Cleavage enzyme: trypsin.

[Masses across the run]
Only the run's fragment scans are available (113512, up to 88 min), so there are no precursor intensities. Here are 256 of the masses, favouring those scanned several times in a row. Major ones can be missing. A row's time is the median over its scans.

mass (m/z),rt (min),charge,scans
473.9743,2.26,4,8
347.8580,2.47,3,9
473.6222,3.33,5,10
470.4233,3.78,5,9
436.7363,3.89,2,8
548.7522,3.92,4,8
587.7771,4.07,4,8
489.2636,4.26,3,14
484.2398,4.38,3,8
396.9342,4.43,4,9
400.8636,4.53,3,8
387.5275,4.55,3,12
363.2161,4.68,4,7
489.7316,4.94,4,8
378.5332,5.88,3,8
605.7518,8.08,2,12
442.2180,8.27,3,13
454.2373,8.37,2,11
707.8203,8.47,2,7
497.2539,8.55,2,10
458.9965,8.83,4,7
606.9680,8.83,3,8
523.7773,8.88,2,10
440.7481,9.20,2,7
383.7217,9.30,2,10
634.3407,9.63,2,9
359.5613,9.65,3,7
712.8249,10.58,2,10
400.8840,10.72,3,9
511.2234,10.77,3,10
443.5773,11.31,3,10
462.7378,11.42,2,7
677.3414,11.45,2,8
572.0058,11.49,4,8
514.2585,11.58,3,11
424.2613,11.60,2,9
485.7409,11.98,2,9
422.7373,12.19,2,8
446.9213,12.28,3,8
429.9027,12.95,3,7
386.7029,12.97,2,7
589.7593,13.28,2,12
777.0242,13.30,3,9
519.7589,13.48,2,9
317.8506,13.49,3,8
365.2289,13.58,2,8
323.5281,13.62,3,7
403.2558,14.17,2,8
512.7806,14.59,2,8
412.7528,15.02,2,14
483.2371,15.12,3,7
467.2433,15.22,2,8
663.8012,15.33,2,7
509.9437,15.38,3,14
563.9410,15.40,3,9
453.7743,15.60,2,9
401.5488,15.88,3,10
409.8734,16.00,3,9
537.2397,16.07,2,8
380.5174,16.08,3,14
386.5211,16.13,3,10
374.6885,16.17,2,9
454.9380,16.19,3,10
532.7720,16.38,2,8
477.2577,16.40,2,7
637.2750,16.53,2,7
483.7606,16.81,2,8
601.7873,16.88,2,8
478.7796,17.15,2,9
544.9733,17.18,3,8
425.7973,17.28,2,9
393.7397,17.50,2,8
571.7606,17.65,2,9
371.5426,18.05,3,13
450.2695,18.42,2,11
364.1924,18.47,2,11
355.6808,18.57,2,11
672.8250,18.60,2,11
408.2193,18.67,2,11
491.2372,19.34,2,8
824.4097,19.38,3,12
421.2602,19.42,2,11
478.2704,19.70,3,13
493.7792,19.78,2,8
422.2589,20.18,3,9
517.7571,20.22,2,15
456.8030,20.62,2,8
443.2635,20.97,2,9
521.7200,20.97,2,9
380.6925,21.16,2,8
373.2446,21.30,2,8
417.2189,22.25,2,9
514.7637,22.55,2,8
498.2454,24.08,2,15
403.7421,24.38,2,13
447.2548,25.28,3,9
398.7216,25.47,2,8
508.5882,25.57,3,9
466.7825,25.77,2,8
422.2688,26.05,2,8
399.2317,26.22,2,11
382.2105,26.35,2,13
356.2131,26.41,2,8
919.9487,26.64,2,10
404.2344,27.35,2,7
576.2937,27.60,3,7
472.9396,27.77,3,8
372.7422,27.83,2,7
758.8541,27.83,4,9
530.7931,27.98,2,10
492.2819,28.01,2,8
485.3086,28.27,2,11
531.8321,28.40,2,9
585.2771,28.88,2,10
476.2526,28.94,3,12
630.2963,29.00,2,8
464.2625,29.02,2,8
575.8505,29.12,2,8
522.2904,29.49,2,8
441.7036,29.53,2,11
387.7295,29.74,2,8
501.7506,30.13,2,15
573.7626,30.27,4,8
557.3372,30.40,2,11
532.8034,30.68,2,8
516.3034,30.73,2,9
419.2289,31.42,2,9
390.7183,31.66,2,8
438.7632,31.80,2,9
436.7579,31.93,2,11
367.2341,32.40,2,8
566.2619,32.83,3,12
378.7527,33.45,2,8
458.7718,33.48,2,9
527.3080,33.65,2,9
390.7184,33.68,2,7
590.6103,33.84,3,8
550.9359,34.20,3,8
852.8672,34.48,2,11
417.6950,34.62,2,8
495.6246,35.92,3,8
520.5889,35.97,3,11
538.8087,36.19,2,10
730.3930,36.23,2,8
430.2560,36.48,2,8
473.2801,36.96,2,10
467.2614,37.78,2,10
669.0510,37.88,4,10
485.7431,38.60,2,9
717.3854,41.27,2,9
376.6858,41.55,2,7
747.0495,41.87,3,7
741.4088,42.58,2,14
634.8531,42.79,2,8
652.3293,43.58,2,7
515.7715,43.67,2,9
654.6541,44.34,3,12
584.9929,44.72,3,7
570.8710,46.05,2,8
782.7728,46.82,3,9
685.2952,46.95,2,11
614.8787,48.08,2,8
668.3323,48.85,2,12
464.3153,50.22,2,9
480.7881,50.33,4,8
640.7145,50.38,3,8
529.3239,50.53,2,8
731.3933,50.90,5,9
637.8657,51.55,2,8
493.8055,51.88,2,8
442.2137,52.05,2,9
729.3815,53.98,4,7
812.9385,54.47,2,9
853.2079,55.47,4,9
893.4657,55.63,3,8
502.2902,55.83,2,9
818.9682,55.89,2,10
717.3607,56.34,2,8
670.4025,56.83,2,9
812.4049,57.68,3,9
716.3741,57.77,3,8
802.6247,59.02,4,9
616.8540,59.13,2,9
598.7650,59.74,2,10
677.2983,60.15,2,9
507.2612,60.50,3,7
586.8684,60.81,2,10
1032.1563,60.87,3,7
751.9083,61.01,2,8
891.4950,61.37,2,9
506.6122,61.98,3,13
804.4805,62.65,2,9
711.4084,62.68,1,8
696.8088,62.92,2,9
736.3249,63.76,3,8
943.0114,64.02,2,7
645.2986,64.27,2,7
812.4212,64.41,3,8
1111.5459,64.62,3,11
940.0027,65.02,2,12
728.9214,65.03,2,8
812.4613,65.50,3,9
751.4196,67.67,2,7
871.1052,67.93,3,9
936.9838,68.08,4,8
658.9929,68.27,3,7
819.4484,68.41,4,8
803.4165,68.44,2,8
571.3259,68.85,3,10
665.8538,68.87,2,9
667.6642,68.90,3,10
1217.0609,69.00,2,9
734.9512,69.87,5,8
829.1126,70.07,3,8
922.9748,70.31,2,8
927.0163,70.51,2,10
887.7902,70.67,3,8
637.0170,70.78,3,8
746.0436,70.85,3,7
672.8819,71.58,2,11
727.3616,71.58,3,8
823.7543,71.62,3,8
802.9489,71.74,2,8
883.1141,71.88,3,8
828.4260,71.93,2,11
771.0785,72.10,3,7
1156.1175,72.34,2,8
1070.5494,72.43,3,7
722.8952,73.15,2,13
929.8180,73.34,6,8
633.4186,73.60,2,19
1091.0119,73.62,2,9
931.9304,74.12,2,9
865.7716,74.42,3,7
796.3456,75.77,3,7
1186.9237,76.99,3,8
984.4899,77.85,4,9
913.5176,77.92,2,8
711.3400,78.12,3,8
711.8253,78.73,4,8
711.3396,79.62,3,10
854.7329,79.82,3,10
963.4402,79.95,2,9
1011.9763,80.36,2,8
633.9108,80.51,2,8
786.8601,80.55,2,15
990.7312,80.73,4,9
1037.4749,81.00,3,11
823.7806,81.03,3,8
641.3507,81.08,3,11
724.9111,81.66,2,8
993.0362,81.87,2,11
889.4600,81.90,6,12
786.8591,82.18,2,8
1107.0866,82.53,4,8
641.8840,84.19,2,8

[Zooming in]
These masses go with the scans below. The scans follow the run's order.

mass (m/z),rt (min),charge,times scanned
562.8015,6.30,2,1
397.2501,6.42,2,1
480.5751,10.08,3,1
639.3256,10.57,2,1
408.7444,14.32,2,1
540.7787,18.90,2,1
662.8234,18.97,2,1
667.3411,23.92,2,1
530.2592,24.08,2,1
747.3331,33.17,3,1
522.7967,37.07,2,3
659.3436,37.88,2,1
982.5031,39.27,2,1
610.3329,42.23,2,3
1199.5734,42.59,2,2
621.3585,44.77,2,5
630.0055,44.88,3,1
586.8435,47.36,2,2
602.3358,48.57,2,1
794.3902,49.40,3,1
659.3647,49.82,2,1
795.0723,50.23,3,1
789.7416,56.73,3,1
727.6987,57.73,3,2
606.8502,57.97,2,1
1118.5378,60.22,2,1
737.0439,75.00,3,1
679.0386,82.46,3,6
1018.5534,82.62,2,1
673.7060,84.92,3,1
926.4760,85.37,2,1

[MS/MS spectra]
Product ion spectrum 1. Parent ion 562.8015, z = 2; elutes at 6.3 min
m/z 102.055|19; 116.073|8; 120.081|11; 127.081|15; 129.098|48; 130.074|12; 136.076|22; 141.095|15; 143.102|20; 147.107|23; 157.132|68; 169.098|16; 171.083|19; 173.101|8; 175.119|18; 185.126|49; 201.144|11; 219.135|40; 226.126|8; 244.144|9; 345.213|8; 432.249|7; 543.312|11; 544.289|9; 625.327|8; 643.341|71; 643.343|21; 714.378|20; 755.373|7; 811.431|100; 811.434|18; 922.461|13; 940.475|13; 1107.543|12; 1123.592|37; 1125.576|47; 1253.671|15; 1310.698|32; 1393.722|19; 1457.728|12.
Peaks accounted for: 345.213: y3 +PTK, 432.249: y4 +S, 643.341: y6 +PN, 714.378: y7 +A, 811.431: y8 +P, 940.475: y9 +E, 185.126: b2 +AL, 625.327: y6-H2O, 922.461: y9-H2O, 157.132: a2, 102.055: immonium E
Assignment: ALEPAPNSPTK (confidence 99%)

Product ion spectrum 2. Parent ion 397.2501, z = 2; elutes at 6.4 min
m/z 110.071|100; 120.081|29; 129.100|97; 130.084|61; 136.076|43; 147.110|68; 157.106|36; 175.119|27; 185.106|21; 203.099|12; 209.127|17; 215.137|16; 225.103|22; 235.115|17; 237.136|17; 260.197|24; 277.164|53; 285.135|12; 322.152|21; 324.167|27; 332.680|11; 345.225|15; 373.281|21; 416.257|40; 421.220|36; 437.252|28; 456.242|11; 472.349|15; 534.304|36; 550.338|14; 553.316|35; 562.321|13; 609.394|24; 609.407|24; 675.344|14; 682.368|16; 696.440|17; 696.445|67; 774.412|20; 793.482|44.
Peaks accounted for: 260.197: y2 +LK, 373.281: y3 +L, 324.167: b3 +SHV, 421.220: b4 +P, 534.304: b5 +L, 110.071: immonium H
Assignment: SHVPLLK (confidence 95%)

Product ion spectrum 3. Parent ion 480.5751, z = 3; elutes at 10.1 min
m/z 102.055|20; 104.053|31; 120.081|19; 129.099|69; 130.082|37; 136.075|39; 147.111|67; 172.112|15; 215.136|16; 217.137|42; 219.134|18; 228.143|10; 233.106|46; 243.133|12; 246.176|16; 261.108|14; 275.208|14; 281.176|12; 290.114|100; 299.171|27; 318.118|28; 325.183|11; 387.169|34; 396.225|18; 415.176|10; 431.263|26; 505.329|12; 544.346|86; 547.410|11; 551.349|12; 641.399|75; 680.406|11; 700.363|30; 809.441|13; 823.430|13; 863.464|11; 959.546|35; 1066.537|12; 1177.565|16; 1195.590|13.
Peaks accounted for: 147.111: y1 +K, 275.208: y2 +K, 551.349: y4 +YI, 680.406: y5 +E, 809.441: y6 +E, 1066.537: y8 +EQ, 1195.590: y9 +E, 396.225: y6-H2O 2+, 1177.565: y9-H2O, 217.137: a2, 102.055: immonium E, 104.053: immonium M, 136.075: immonium Y
Assignment: MLEEQEEYIKK (confidence 99%)

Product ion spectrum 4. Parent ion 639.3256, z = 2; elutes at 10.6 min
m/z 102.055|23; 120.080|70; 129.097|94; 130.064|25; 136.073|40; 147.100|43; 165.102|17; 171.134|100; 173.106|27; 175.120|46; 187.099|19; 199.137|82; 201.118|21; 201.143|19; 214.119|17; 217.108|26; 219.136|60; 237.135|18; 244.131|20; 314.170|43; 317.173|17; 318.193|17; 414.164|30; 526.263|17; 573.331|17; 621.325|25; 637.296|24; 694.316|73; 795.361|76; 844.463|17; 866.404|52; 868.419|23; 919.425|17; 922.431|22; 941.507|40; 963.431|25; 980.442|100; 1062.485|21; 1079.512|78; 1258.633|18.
Peaks accounted for: 175.120: y1 +R, 637.296: y5, 694.316: y6 +G, 795.361: y7 +T, 866.404: y8 +A, 980.442: y9 +N, 1079.512: y10 +V, 963.431: y9-NH3, 1062.485: y10-NH3, 136.073: immonium Y
Assignment: VVVNATGPYSDR (confidence 99%)

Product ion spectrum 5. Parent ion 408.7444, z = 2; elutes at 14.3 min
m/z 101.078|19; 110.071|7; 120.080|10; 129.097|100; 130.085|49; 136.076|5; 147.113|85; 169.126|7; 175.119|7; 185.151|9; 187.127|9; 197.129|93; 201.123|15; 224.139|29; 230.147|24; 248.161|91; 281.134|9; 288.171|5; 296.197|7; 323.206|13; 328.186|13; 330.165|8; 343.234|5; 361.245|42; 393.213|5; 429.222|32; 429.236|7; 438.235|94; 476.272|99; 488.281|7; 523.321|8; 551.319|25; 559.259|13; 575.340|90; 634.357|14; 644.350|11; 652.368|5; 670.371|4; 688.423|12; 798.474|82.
Peaks accounted for: 147.113: y1 +K, 248.161: y2 +T, 361.245: y3 +I, 476.272: y4 +D, 575.340: y5 +V, 288.171: y5 2+, 688.423: y6 +L, 670.371: b6, 130.085: y1-NH3, 230.147: y2-H2O, 343.234: y3-H2O, 224.139: b2-H2O, 323.206: b3-H2O, 438.235: b4-H2O, 551.319: b5-H2O, 652.368: b6-H2O, 328.186: internal LVD, 330.165: internal DIT, 429.236: internal VDIT
Assignment: QLVDITK (confidence 99%)

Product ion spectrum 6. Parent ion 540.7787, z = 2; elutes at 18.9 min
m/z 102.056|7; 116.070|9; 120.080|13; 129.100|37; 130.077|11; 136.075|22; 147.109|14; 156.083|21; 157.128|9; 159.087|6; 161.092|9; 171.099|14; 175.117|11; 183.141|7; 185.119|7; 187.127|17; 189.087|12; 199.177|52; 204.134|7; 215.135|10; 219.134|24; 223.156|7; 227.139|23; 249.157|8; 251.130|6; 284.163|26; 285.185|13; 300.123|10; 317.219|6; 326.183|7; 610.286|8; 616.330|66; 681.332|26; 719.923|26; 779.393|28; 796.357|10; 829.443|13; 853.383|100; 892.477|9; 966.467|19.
Peaks accounted for: 204.134: y2 +GK, 317.219: y3 +L, 616.330: y6 +PSD, 779.393: y7 +Y, 892.477: y8 +L, 189.087: b2 +ST, 284.163: b3-H2O, 161.092: a2, 136.075: immonium Y
Assignment: STLYPSDLGK (confidence 90%)

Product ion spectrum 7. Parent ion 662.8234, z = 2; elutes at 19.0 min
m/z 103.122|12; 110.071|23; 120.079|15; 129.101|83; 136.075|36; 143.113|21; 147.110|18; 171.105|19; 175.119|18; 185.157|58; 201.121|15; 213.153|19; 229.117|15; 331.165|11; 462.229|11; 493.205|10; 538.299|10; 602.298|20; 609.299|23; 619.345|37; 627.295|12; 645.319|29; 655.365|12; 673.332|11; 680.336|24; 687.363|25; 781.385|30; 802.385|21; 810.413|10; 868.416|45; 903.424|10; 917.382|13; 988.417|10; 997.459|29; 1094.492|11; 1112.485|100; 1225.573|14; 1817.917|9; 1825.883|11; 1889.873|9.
Peaks accounted for: 175.119: y1 +R, 462.229: y4 +SAE, 609.299: y5 +F, 680.336: y6 +A, 781.385: y7 +T, 868.416: y8 +S, 997.459: y9 +E, 1112.485: y10 +D, 1225.573: y11 +L, 627.295: b6-H2O, 120.079: immonium F
Assignment: VLDESTAFSAER (confidence 99%)

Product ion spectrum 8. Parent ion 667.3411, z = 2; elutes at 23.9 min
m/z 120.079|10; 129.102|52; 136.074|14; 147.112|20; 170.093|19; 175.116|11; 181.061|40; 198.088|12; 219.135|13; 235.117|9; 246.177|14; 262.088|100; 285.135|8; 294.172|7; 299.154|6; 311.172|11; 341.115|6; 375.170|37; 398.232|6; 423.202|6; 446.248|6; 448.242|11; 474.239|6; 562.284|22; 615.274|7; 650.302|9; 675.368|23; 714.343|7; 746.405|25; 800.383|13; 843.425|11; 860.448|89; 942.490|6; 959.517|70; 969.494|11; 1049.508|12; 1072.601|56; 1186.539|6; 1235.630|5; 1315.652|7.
Peaks accounted for: 147.112: y1 +K, 448.242: y4 +SDV, 562.284: y5 +N, 675.368: y6 +L, 746.405: y7 +A, 860.448: y8 +N, 959.517: y9 +V, 1072.601: y10 +L, 262.088: b2 +NM[+15.9949], 375.170: b3 +L, 474.239: b4 +V, 129.102: y1-H2O, 843.425: y8-NH3, 942.490: y9-NH3, 198.088: b2-CH4SO, 311.172: b3-CH4SO
Assignment: NM[+15.9949]LVNALNSDVK (confidence 99%)

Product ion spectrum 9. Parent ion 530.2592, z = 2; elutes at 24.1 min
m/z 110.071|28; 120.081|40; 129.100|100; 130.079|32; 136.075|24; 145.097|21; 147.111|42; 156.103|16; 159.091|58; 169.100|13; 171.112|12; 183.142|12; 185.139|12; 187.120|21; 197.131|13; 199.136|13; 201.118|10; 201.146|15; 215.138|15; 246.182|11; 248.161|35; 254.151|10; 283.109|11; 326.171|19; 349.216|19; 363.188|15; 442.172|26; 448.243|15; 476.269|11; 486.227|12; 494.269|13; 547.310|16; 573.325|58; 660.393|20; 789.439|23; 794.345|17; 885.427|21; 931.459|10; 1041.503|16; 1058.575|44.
Peaks accounted for: 147.111: y1 +K, 248.161: y2 +T, 363.188: y3 +D, 476.269: y4 +L, 573.325: y5 +P, 931.459: y8 +GDW, 283.109: b3-H2O, 794.345: b7-H2O, 326.171: internal PLD, 159.091: immonium W
Assignment: QGDWPLDTK (confidence 99%)

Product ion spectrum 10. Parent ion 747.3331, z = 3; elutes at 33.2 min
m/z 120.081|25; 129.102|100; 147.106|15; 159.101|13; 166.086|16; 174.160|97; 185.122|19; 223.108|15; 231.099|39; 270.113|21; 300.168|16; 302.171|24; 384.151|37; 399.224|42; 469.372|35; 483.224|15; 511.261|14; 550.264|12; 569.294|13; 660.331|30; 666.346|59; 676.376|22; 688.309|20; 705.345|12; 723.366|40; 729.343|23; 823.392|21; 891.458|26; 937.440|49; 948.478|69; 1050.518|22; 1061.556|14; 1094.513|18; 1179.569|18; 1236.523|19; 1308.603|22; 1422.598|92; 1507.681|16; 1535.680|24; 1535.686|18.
Peaks accounted for: 166.086: y1 +F, 223.108: y2 +G, 1236.523: b10, 1422.598: b12 +EG, 1535.680: b13 +L, 1507.681: a13, 120.081: immonium F
Assignment: SVEM[+15.9949]HHEQLEEGLPGDNVGF (confidence 75%); or something else (confidence 25%)

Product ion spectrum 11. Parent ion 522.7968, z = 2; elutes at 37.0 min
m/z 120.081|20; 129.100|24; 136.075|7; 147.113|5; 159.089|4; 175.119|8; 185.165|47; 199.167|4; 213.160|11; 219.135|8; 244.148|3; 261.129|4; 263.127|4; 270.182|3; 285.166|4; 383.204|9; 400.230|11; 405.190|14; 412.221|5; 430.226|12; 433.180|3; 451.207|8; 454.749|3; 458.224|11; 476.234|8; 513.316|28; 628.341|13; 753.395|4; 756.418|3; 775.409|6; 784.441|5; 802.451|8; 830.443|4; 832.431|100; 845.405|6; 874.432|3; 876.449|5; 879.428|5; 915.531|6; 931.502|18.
Peaks accounted for: 175.119: y1 +R, 400.230: y3 +PQ, 513.316: y4 +L, 628.341: y5 +D, 775.409: y6 +F, 832.431: y7 +G, 931.502: y8 +V, 213.160: b2 +IV, 270.182: b3 +G, 285.166: y2-H2O, 383.204: y3-NH3, 185.165: a2, 120.081: immonium F
Assignment: IVGFDLPQR (confidence 99%)

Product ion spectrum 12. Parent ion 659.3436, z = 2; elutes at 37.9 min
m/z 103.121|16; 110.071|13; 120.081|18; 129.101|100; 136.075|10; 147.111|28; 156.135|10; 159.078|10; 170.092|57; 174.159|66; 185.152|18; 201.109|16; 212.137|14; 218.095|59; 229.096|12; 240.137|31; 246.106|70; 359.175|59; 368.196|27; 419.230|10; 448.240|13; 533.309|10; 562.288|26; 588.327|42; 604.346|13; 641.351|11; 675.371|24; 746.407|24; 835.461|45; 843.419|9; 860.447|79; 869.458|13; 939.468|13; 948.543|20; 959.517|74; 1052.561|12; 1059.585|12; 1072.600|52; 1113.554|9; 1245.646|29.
Compared with scan 8, this peptide measures about 15.99 Da lighter. The peaks in common include scan 8's y1, y4, y5, y6, y7, y8, y9 and y10. Moved by the same mass: that scan's b3 to 359.175.
Peaks accounted for: 147.111: y1 +K, 448.240: y4 +SDV, 562.288: y5 +N, 675.371: y6 +L, 746.407: y7 +A, 860.447: y8 +N, 959.517: y9 +V, 1072.600: y10 +L, 359.175: b3 +NML, 129.101: y1-H2O, 843.419: y8-NH3, 939.468: b9-H2O, 218.095: a2
Assignment: NMLVNALNSDVK (confidence 99%)

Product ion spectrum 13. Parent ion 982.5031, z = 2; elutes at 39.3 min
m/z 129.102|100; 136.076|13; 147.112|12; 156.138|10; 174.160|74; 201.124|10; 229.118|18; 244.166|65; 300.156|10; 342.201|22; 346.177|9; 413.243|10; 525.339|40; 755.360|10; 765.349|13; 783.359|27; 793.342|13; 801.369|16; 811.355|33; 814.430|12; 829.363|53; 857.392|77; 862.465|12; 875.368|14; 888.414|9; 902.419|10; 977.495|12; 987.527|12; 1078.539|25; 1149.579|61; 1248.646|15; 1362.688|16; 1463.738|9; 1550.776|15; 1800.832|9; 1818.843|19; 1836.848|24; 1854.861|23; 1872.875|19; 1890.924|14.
Peaks accounted for: 147.112: y1 +K, 244.166: y2 +P, 525.339: y5 +PAI, 862.465: y8 +SSY, 977.495: y9 +D, 1078.539: y10 +T, 1149.579: y11 +A, 1248.646: y12 +V, 1362.688: y13 +N, 1463.738: y14 +T, 1550.776: y15 +S, 229.118: b2 +ID, 342.201: b3 +I, 413.243: b4 +A, 814.430: b8, 129.102: y1-H2O, 201.124: a2, 300.156: internal DIA, 136.076: immonium Y
Assignment: IDIASTNVATDSSYPAIPK picked at isotope +1 (confidence 99%)

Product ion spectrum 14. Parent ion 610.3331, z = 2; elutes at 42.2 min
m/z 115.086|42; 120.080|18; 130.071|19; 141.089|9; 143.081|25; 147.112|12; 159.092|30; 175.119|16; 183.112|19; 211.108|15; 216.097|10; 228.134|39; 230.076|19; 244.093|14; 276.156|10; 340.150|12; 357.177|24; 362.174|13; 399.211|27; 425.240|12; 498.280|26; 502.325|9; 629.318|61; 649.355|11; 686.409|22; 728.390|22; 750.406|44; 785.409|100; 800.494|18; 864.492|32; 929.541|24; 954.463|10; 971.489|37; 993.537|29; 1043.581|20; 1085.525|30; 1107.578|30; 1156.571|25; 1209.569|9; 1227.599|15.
Peaks accounted for: 147.112: y1 +K, 276.156: y2 +E, 502.325: y4 +LI, 649.355: y5 +M[+15.9949], 750.406: y6 +T, 228.134: b2 +IN, 357.177: b3 +E, 686.409: y6-CH4SO, 211.108: b2-NH3, 340.150: b3-NH3
Assignment: INELTM[+15.9949]LIEK (confidence 99%)

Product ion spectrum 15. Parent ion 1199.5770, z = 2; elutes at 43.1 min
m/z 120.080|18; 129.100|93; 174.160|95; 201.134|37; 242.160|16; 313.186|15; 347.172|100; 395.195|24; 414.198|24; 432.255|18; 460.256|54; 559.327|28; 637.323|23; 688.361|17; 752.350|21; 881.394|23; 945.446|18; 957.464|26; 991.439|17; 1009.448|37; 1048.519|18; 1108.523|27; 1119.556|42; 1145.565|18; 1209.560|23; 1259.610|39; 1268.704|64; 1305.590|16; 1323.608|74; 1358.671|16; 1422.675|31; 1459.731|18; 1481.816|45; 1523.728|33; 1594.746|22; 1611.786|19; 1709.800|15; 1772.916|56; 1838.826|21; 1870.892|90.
Peaks accounted for: 395.195: y3 +M[+15.9949]TK, 637.323: y5 +EI, 752.350: y6 +D, 881.394: y7 +E, 1009.448: y8 +Q, 1108.523: y9 +V, 1209.560: y10 +T, 1323.608: y11 +N, 1422.675: y12 +V, 1523.728: y13 +T, 1594.746: y14 +A, 1709.800: y15 +D, 1838.826: y16 +E, 347.172: b3 +FAQ, 460.256: b4 +L, 559.327: b5 +V, 688.361: b6 +E, 945.446: y8-CH4SO, 991.439: y8-H2O, 1145.565: y10-CH4SO, 1259.610: y11-CH4SO, 1305.590: y11-H2O, 1459.731: y13-CH4SO, 957.464: b9-H2O, 313.186: internal AQL, 120.080: immonium F
Assignment: FAQLVEDATVNTVQEDEIM[+15.9949]TK picked at isotope +1 (confidence 99%)

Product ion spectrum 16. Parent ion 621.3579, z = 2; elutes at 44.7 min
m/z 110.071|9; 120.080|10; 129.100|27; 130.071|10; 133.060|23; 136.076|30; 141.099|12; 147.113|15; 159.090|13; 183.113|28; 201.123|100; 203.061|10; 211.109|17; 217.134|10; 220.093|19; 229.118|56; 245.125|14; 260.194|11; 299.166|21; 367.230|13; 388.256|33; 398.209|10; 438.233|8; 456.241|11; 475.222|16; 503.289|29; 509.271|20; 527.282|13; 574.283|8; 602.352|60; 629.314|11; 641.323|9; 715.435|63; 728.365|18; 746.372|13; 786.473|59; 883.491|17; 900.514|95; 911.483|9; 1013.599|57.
Peaks accounted for: 147.113: y1 +K, 260.194: y2 +I, 388.256: y4 +GA, 602.352: y6 +VD, 715.435: y7 +L, 786.473: y8 +A, 900.514: y9 +N, 1013.599: y10 +I, 229.118: b2 +EV, 456.241: b4 +IN, 527.282: b5 +A, 911.483: b9, 883.491: y9-NH3, 211.109: b2-H2O, 438.233: b4-H2O, 509.271: b5-H2O, 201.123: a2
Assignment: EVINALVDGAIK (confidence 99%)

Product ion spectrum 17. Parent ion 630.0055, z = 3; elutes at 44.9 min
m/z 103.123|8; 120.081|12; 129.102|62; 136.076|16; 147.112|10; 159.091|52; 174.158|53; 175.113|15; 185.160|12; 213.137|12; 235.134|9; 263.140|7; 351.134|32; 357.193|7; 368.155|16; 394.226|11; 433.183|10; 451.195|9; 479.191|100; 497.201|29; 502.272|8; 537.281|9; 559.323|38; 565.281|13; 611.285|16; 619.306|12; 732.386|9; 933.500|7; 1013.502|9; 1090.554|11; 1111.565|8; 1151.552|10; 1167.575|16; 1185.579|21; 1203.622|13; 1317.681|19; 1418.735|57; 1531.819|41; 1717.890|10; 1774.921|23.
Peaks accounted for: 394.226: y7 2+, 502.272: y9 2+ +TD, 1090.554: y10 +S, 1203.622: y11 +L, 1317.681: y12 +N, 1418.735: y13 +T, 1531.819: y14 +L, 1717.890: y15 +W, 1774.921: y16 +G, 357.193: b3 +LGW, 537.281: y10-NH3 2+, 1185.579: b11-NH3, 159.091: immonium W
Assignment: LGWLTNLSTDTGANLRR (confidence 99%)

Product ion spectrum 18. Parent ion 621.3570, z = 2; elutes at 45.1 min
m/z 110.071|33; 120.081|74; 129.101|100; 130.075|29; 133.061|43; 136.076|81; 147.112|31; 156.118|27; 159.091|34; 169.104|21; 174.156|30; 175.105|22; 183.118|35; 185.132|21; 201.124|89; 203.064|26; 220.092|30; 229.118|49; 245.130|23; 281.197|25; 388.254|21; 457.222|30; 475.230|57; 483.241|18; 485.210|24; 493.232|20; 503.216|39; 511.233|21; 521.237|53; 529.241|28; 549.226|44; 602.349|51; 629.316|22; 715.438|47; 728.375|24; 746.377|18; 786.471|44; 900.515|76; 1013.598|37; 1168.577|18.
Same precursor as scan 16 and at about the same time. Recurring here: scan 16's b2, y1, y4, y6, y7, y8, y9 and y10.
Peaks accounted for: 147.112: y1 +K, 388.254: y4 +GAI, 602.349: y6 +VD, 715.438: y7 +L, 786.471: y8 +A, 900.515: y9 +N, 1013.598: y10 +I, 229.118: b2 +EV, 129.101: y1-H2O, 201.124: a2
Assignment: EVINALVDGAIK (confidence 99%)

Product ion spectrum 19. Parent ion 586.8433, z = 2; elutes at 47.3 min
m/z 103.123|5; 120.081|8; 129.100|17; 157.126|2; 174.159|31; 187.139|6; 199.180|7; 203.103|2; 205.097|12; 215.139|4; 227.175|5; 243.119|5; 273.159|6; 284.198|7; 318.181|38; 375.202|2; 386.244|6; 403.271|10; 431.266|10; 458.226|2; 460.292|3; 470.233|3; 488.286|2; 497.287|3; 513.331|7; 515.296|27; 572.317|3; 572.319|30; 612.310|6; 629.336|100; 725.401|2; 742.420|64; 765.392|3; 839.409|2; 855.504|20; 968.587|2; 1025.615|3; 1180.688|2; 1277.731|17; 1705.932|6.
Peaks accounted for: 572.317: y6, 629.336: y7 +G, 742.420: y8 +I, 855.504: y9 +L, 968.587: y10 +L, 1025.615: y11 +G, 205.097: b2 +FG, 318.181: b3 +L, 431.266: b4 +L, 612.310: y7-NH3, 725.401: y8-NH3, 403.271: a4, 199.180: internal LL-CO, 227.175: internal LL, 284.198: internal GLL, 120.081: immonium F
Assignment: FGLLIGPGGSVR (confidence 95%); or FGLLIGGPGSVR (confidence 5%)

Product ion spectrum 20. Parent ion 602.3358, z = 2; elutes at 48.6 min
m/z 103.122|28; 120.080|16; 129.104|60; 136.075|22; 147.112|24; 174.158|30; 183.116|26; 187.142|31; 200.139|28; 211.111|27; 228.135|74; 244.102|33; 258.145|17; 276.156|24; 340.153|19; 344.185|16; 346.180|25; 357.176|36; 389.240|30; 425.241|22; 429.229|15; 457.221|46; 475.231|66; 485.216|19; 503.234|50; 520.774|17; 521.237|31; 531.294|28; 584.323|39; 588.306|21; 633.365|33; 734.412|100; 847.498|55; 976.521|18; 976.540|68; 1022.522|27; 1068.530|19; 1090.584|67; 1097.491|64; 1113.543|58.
Relative to scan 14, the neutral mass is about 15.99 Da lighter. Shared peaks include that scan's b2, b3, y1 and y2. Moved by the same mass: scan 14's y5 to 633.365, y6 to 734.412.
Peaks accounted for: 147.112: y1 +K, 276.156: y2 +E, 389.240: y3 +I, 633.365: y5 +ML, 734.412: y6 +T, 847.498: y7 +L, 976.540: y8 +E, 1090.584: y9 +N, 228.135: b2 +IN, 357.176: b3 +E, 129.104: y1-H2O, 258.145: y2-H2O, 211.111: b2-NH3, 340.153: b3-NH3, 200.139: a2, 344.185: internal ELT, 346.180: internal LTM
Assignment: INELTMLIEK (confidence 99%)

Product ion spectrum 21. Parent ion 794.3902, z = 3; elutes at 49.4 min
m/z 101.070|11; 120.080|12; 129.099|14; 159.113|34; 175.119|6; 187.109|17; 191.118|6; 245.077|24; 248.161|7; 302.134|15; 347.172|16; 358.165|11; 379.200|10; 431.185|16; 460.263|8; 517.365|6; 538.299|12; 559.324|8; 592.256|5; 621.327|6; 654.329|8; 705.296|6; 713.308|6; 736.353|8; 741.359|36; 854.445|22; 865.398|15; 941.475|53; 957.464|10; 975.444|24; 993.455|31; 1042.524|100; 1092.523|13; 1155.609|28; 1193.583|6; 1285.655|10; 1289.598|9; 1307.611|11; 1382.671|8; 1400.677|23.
Peaks accounted for: 248.161: y2 +TK, 379.200: y3 +M, 621.327: y5 +EI, 736.353: y6 +D, 865.398: y7 +E, 993.455: y8 +Q, 1092.523: y9 +V, 1193.583: y10 +T, 1307.611: y11 +N, 347.172: b3 +FAQ, 559.324: b5 +LV, 975.444: y8-H2O, 1289.598: y11-H2O, 957.464: b9-H2O, 191.118: a2, 101.070: immonium Q, 120.080: immonium F
Assignment: FAQLVEDATVNTVQEDEIMTK (confidence 99%)

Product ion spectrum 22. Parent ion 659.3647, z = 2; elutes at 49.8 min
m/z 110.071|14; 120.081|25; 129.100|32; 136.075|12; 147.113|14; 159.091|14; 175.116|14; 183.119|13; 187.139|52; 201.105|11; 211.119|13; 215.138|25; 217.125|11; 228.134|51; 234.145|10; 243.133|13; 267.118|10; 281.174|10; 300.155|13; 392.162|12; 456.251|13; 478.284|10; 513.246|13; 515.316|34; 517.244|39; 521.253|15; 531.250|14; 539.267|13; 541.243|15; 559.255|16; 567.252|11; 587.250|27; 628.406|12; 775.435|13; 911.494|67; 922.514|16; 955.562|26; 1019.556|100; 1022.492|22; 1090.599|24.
Peaks accounted for: 147.113: y1 +K, 234.145: y2 +S, 515.316: y5 +PIA, 628.406: y6 +L, 775.435: y7 +M[+15.9949], 922.514: y8 +F, 1019.556: y9 +P, 1090.599: y10 +A, 228.134: b2 +IN, 955.562: y9-CH4SO, 392.162: internal PFM[+15.9949], 120.081: immonium F
Assignment: INAPFM[+15.9949]LPIASK (confidence 99%)

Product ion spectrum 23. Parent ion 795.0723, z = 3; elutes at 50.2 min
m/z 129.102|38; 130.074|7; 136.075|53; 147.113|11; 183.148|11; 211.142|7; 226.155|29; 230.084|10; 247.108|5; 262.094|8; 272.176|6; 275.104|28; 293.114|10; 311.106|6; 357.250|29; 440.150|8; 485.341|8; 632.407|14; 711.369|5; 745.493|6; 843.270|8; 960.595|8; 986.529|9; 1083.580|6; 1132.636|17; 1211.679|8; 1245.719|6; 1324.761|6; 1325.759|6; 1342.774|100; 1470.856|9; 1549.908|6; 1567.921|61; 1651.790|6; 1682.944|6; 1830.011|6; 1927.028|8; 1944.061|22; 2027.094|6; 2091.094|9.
Peaks accounted for: 147.113: y1 +K, 357.250: y3 +PI, 485.341: y4 +K, 632.407: y5 +F, 745.493: y6 +I, 960.595: y8 +TN, 1132.636: y10 +GD, 1245.719: y11 +L, 1342.774: y12 +P, 1470.856: y13 +K, 1567.921: y14 +P, 1682.944: y15 +D, 1830.011: y16 +F, 1944.061: y17 +N, 2091.094: y18 +M[+15.9949], 293.114: b2 +[+42.0106]-SY, 440.150: b3 +M[+15.9949], 129.102: y1-H2O, 1324.761: y12-H2O, 1325.759: y12-NH3, 1549.908: y14-H2O, 1927.028: y17-NH3, 2027.094: y18-CH4SO, 275.104: b2-H2O, 183.148: internal PL-CO, 211.142: internal PL, 226.155: internal PK, 311.106: internal YM[+15.9949], 136.075: immonium Y
Assignment: [+42.0106]-SYM[+15.9949]NFDPKPLGDTNIFKPIK (confidence 99%)

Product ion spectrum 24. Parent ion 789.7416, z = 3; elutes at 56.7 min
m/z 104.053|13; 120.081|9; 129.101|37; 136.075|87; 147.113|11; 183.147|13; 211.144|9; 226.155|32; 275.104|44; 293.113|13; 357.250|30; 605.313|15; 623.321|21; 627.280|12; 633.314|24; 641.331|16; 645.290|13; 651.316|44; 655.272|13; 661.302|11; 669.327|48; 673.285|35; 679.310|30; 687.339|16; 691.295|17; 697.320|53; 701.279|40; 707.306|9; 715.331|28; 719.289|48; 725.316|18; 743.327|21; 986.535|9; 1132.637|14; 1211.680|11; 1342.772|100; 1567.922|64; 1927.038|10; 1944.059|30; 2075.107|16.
Relative to scan 23, the neutral mass is about 15.99 Da lighter. Shared peaks include scan 23's b2, y1, y3, y10, y12, y14 and y17. Shifted by that mass: that scan's y18 to 2075.107.
Peaks accounted for: 147.113: y1 +K, 357.250: y3 +PI, 1132.637: y10, 1342.772: y12 +PL, 1567.922: y14 +PK, 1944.059: y17 +NFD, 2075.107: y18 +M, 293.113: b2 +[+42.0106]-SY, 129.101: y1-H2O, 1927.038: y17-NH3, 275.104: b2-H2O, 211.144: internal PL, 226.155: internal PK, 104.053: immonium M, 120.081: immonium F, 136.075: immonium Y
Assignment: [+42.0106]-SYMNFDPKPLGDTNIFKPIK (confidence 90%)

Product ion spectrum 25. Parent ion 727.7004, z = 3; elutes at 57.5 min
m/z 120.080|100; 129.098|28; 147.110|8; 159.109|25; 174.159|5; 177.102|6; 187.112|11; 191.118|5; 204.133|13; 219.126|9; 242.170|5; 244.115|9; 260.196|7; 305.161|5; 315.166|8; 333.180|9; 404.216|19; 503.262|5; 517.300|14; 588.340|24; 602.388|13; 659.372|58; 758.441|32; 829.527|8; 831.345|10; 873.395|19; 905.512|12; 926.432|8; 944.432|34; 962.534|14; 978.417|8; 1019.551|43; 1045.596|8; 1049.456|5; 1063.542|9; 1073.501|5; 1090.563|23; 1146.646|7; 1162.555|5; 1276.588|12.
Peaks accounted for: 204.133: y2 +GK, 333.180: y3 +E, 404.216: y4 +A, 517.300: y5 +L, 588.340: y6 +A, 659.372: y7 +A, 758.441: y8 +V, 905.512: y9 +F, 962.534: y10 +G, 1019.551: y11 +G, 873.395: b9, 944.432: b10 +A, 1162.555: b12 +FA, 1276.588: b14 +GG, 315.166: y3-H2O, 926.432: b10-H2O, 1073.501: b11-H2O, 120.080: immonium F
Assignment: IKDTN[+0.9840]GAGDAFAGGFVAALAEGK (confidence 90%)

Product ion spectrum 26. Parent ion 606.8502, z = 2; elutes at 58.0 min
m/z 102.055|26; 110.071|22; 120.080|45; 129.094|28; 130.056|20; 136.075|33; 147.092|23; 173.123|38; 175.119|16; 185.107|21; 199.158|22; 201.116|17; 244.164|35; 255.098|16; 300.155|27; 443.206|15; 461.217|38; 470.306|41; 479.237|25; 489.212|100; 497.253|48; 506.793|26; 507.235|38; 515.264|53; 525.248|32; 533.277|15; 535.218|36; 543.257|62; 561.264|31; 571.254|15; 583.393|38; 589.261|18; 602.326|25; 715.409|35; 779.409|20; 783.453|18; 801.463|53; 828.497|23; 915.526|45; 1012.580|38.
Peaks accounted for: 175.119: y1 +R, 602.326: y5, 715.409: y6 +L, 828.497: y7 +L, 915.526: y8 +S, 1012.580: y9 +P, 506.793: y9 2+, 102.055: immonium E
Assignment: SLPSLLQELGR (confidence 99%)

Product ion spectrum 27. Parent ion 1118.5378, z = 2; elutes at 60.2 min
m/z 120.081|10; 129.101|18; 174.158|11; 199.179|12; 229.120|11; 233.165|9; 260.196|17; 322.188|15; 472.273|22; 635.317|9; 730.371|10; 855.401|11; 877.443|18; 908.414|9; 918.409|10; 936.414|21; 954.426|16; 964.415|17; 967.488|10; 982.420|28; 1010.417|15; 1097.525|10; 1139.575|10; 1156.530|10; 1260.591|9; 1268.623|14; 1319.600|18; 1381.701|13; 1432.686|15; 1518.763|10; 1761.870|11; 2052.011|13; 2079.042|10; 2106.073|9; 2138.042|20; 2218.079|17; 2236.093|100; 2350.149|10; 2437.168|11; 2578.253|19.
Peaks accounted for: 260.196: y2 +IK, 472.273: y4 +PD, 730.371: y7 +NGS, 877.443: y8 +F, 1139.575: y10 +YV, 1268.623: y11 +E, 1381.701: y12 +L, 1518.763: y13 +H, 2052.011: y18, 855.401: b8, 1097.525: b10 +LE, 1260.591: b11 +Y, 129.101: y1-H2O, 2236.093: p, 120.081: immonium F
Assignment: PSGSLEFHLEYVFNGSPDIK (confidence 90%)

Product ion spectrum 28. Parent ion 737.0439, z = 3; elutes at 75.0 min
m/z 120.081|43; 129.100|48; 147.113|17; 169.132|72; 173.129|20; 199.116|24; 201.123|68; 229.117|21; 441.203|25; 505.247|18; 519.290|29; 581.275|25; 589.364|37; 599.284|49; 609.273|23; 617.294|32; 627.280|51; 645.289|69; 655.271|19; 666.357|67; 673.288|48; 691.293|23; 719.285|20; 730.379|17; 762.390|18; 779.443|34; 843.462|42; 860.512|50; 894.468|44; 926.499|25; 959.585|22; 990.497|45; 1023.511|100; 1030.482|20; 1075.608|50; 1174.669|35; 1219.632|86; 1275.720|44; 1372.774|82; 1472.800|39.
Peaks accounted for: 519.290: y5, 666.357: y6 +F, 779.443: y7 +I, 894.468: y8 +D, 1023.511: y9 +E, 1219.632: y11 +PV, 229.117: b2 +DL, 730.379: b6, 843.462: b7 +L, 990.497: b8 +M[+15.9949], 926.499: b8-CH4SO, 201.123: a2, 505.247: internal PFLM[+15.9949], 120.081: immonium F
Assignment: DLEKPFLM[+15.9949]PVEDIFSISGR (confidence 99%)

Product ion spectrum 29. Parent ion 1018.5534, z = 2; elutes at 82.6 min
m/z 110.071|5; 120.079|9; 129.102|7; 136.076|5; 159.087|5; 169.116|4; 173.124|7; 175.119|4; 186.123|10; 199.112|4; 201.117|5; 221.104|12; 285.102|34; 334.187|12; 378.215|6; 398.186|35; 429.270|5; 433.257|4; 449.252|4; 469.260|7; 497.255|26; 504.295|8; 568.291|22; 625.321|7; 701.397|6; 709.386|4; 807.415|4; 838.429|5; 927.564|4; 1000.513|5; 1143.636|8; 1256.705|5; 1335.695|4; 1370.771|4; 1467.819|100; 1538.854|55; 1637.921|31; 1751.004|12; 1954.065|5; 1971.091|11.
Peaks accounted for: 175.119: y1 +R, 701.397: y7, 927.564: y9 +LI, 1143.636: y11 +SE, 1370.771: y13 +NL, 1467.819: y14 +P, 1538.854: y15 +A, 1637.921: y16 +V, 1751.004: y17 +L, 285.102: b2 +M[+15.9949]H, 398.186: b3 +L, 497.255: b4 +V, 568.291: b5 +A, 221.104: b2-CH4SO, 334.187: b3-CH4SO, 433.257: b4-CH4SO, 504.295: b5-CH4SO, 469.260: a4, 110.071: immonium H
Assignment: M[+15.9949]HLVAPNLSELIGEVIGAR picked at isotope +1 (confidence 99%)

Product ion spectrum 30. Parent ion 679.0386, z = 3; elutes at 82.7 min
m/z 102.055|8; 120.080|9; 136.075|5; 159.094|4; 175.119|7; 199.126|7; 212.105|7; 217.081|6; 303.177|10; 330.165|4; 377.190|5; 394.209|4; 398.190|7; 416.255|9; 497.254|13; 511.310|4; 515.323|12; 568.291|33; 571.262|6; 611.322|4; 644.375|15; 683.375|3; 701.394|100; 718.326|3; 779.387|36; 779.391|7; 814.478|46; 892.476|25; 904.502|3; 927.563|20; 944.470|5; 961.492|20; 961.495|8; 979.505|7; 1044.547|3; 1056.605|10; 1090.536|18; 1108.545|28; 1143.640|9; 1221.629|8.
Peaks accounted for: 175.119: y1 +R, 303.177: y3 +GA, 644.375: y6 +EVI, 701.394: y7 +G, 814.478: y8 +I, 927.563: y9 +L, 1056.605: y10 +E, 1143.640: y11 +S, 398.190: b3 +M[+15.9949]HL, 497.254: b4 +V, 568.291: b5 +A, 779.387: b7 +PN, 892.476: b8 +L, 979.505: b9 +S, 1108.545: b10 +E, 1221.629: b11 +L, 611.322: b11 2+, 961.492: b9-H2O, 1044.547: b10-CH4SO, 1090.536: b10-H2O, 212.105: internal PN, 217.081: internal SE, 330.165: internal LSE, 102.055: immonium E
Assignment: M[+15.9949]HLVAPNLSELIGEVIGAR (confidence 99%)

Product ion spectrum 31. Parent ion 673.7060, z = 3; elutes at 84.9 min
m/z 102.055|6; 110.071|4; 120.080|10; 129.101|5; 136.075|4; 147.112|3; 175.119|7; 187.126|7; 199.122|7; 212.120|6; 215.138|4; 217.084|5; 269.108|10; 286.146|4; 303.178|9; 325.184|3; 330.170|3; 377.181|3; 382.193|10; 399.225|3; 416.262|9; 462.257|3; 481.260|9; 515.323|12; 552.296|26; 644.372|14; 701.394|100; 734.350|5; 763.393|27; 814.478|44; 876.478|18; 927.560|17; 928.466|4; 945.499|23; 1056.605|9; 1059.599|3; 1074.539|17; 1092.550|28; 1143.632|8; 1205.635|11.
Against scan 30, this peptide measures about 16.00 Da lighter. Shared peaks include scan 30's y1, y3, y6, y7, y8, y9, y10 and y11. Moved by the same mass: scan 30's b3 to 382.193, b4 to 481.260, b5 to 552.296, b7 to 763.393, b8 to 876.478.
Peaks accounted for: 175.119: y1 +R, 303.178: y3 +GA, 416.262: y4 +I, 644.372: y6 +EV, 701.394: y7 +G, 814.478: y8 +I, 927.560: y9 +L, 1056.605: y10 +E, 1143.632: y11 +S, 269.108: b2 +MH, 382.193: b3 +L, 481.260: b4 +V, 552.296: b5 +A, 763.393: b7 +PN, 876.478: b8 +L, 1092.550: b10 +SE, 1205.635: b11 +L, 399.225: y8-NH3 2+, 945.499: b9-H2O, 1074.539: b10-H2O, 217.084: internal SE, 102.055: immonium E, 110.071: immonium H
Assignment: MHLVAPNLSELIGEVIGAR (confidence 99%)

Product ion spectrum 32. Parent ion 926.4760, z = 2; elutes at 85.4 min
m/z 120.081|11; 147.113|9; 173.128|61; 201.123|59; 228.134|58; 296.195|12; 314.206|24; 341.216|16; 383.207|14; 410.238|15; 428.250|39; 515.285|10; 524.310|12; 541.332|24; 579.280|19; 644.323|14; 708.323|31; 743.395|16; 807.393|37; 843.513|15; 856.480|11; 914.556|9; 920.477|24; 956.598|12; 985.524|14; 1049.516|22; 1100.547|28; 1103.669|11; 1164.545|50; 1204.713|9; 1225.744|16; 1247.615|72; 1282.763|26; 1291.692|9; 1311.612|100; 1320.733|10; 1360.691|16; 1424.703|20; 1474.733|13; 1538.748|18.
Peaks accounted for: 147.113: y1 +K, 579.280: y5, 708.323: y6 +E, 807.393: y7 +V, 920.477: y8 +I, 1049.516: y9 +E, 1164.545: y10 +D, 1311.612: y11 +F, 1424.703: y12 +I, 1538.748: y13 +N, 201.123: b2 +SI, 314.206: b3 +L, 428.250: b4 +N, 541.332: b5 +I, 515.285: y5-CH4SO, 644.323: y6-CH4SO, 743.395: y7-CH4SO, 856.480: y8-CH4SO, 985.524: y9-CH4SO, 1100.547: y10-CH4SO, 1247.615: y11-CH4SO, 1360.691: y12-CH4SO, 1474.733: y13-CH4SO, 296.195: b3-H2O, 410.238: b4-H2O, 524.310: b5-NH3, 173.128: a2, 228.134: internal LN, 341.216: internal ILN, 120.081: immonium F
Assignment: SILNIFDEIVEM[+15.9949]EGVK (confidence 99%)

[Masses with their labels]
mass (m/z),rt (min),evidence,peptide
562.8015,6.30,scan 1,ALEPAPNSPTK
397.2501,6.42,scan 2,SHVPLLK
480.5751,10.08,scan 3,MLEEQEEYIKK
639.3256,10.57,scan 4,VVVNATGPYSDR
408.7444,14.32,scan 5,QLVDITK
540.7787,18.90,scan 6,STLYPSDLGK
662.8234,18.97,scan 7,VLDESTAFSAER
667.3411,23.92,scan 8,NM[+15.9949]LVNALNSDVK
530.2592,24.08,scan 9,QGDWPLDTK
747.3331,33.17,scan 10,SVEM[+15.9949]HHEQLEEGLPGDNVGF (uncertain)
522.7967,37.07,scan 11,IVGFDLPQR
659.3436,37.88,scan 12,NMLVNALNSDVK
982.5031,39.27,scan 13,IDIASTNVATDSSYPAIPK picked at isotope +1
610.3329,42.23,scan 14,INELTM[+15.9949]LIEK
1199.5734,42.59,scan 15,FAQLVEDATVNTVQEDEIM[+15.9949]TK picked at isotope +1
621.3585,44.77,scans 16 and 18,EVINALVDGAIK
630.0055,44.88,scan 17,LGWLTNLSTDTGANLRR
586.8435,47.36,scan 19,FGLLIGPGGSVR
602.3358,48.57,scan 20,INELTMLIEK
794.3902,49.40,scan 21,FAQLVEDATVNTVQEDEIMTK
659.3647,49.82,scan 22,INAPFM[+15.9949]LPIASK
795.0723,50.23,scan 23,[+42.0106]-SYM[+15.9949]NFDPKPLGDTNIFKPIK
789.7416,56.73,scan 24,[+42.0106]-SYMNFDPKPLGDTNIFKPIK
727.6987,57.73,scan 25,IKDTN[+0.9840]GAGDAFAGGFVAALAEGK
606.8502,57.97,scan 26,SLPSLLQELGR
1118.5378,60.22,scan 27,PSGSLEFHLEYVFNGSPDIK
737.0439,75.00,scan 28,DLEKPFLM[+15.9949]PVEDIFSISGR
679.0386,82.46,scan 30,M[+15.9949]HLVAPNLSELIGEVIGAR
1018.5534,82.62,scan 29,M[+15.9949]HLVAPNLSELIGEVIGAR picked at isotope +1
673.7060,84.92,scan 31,MHLVAPNLSELIGEVIGAR
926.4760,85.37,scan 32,SILNIFDEIVEM[+15.9949]EGVK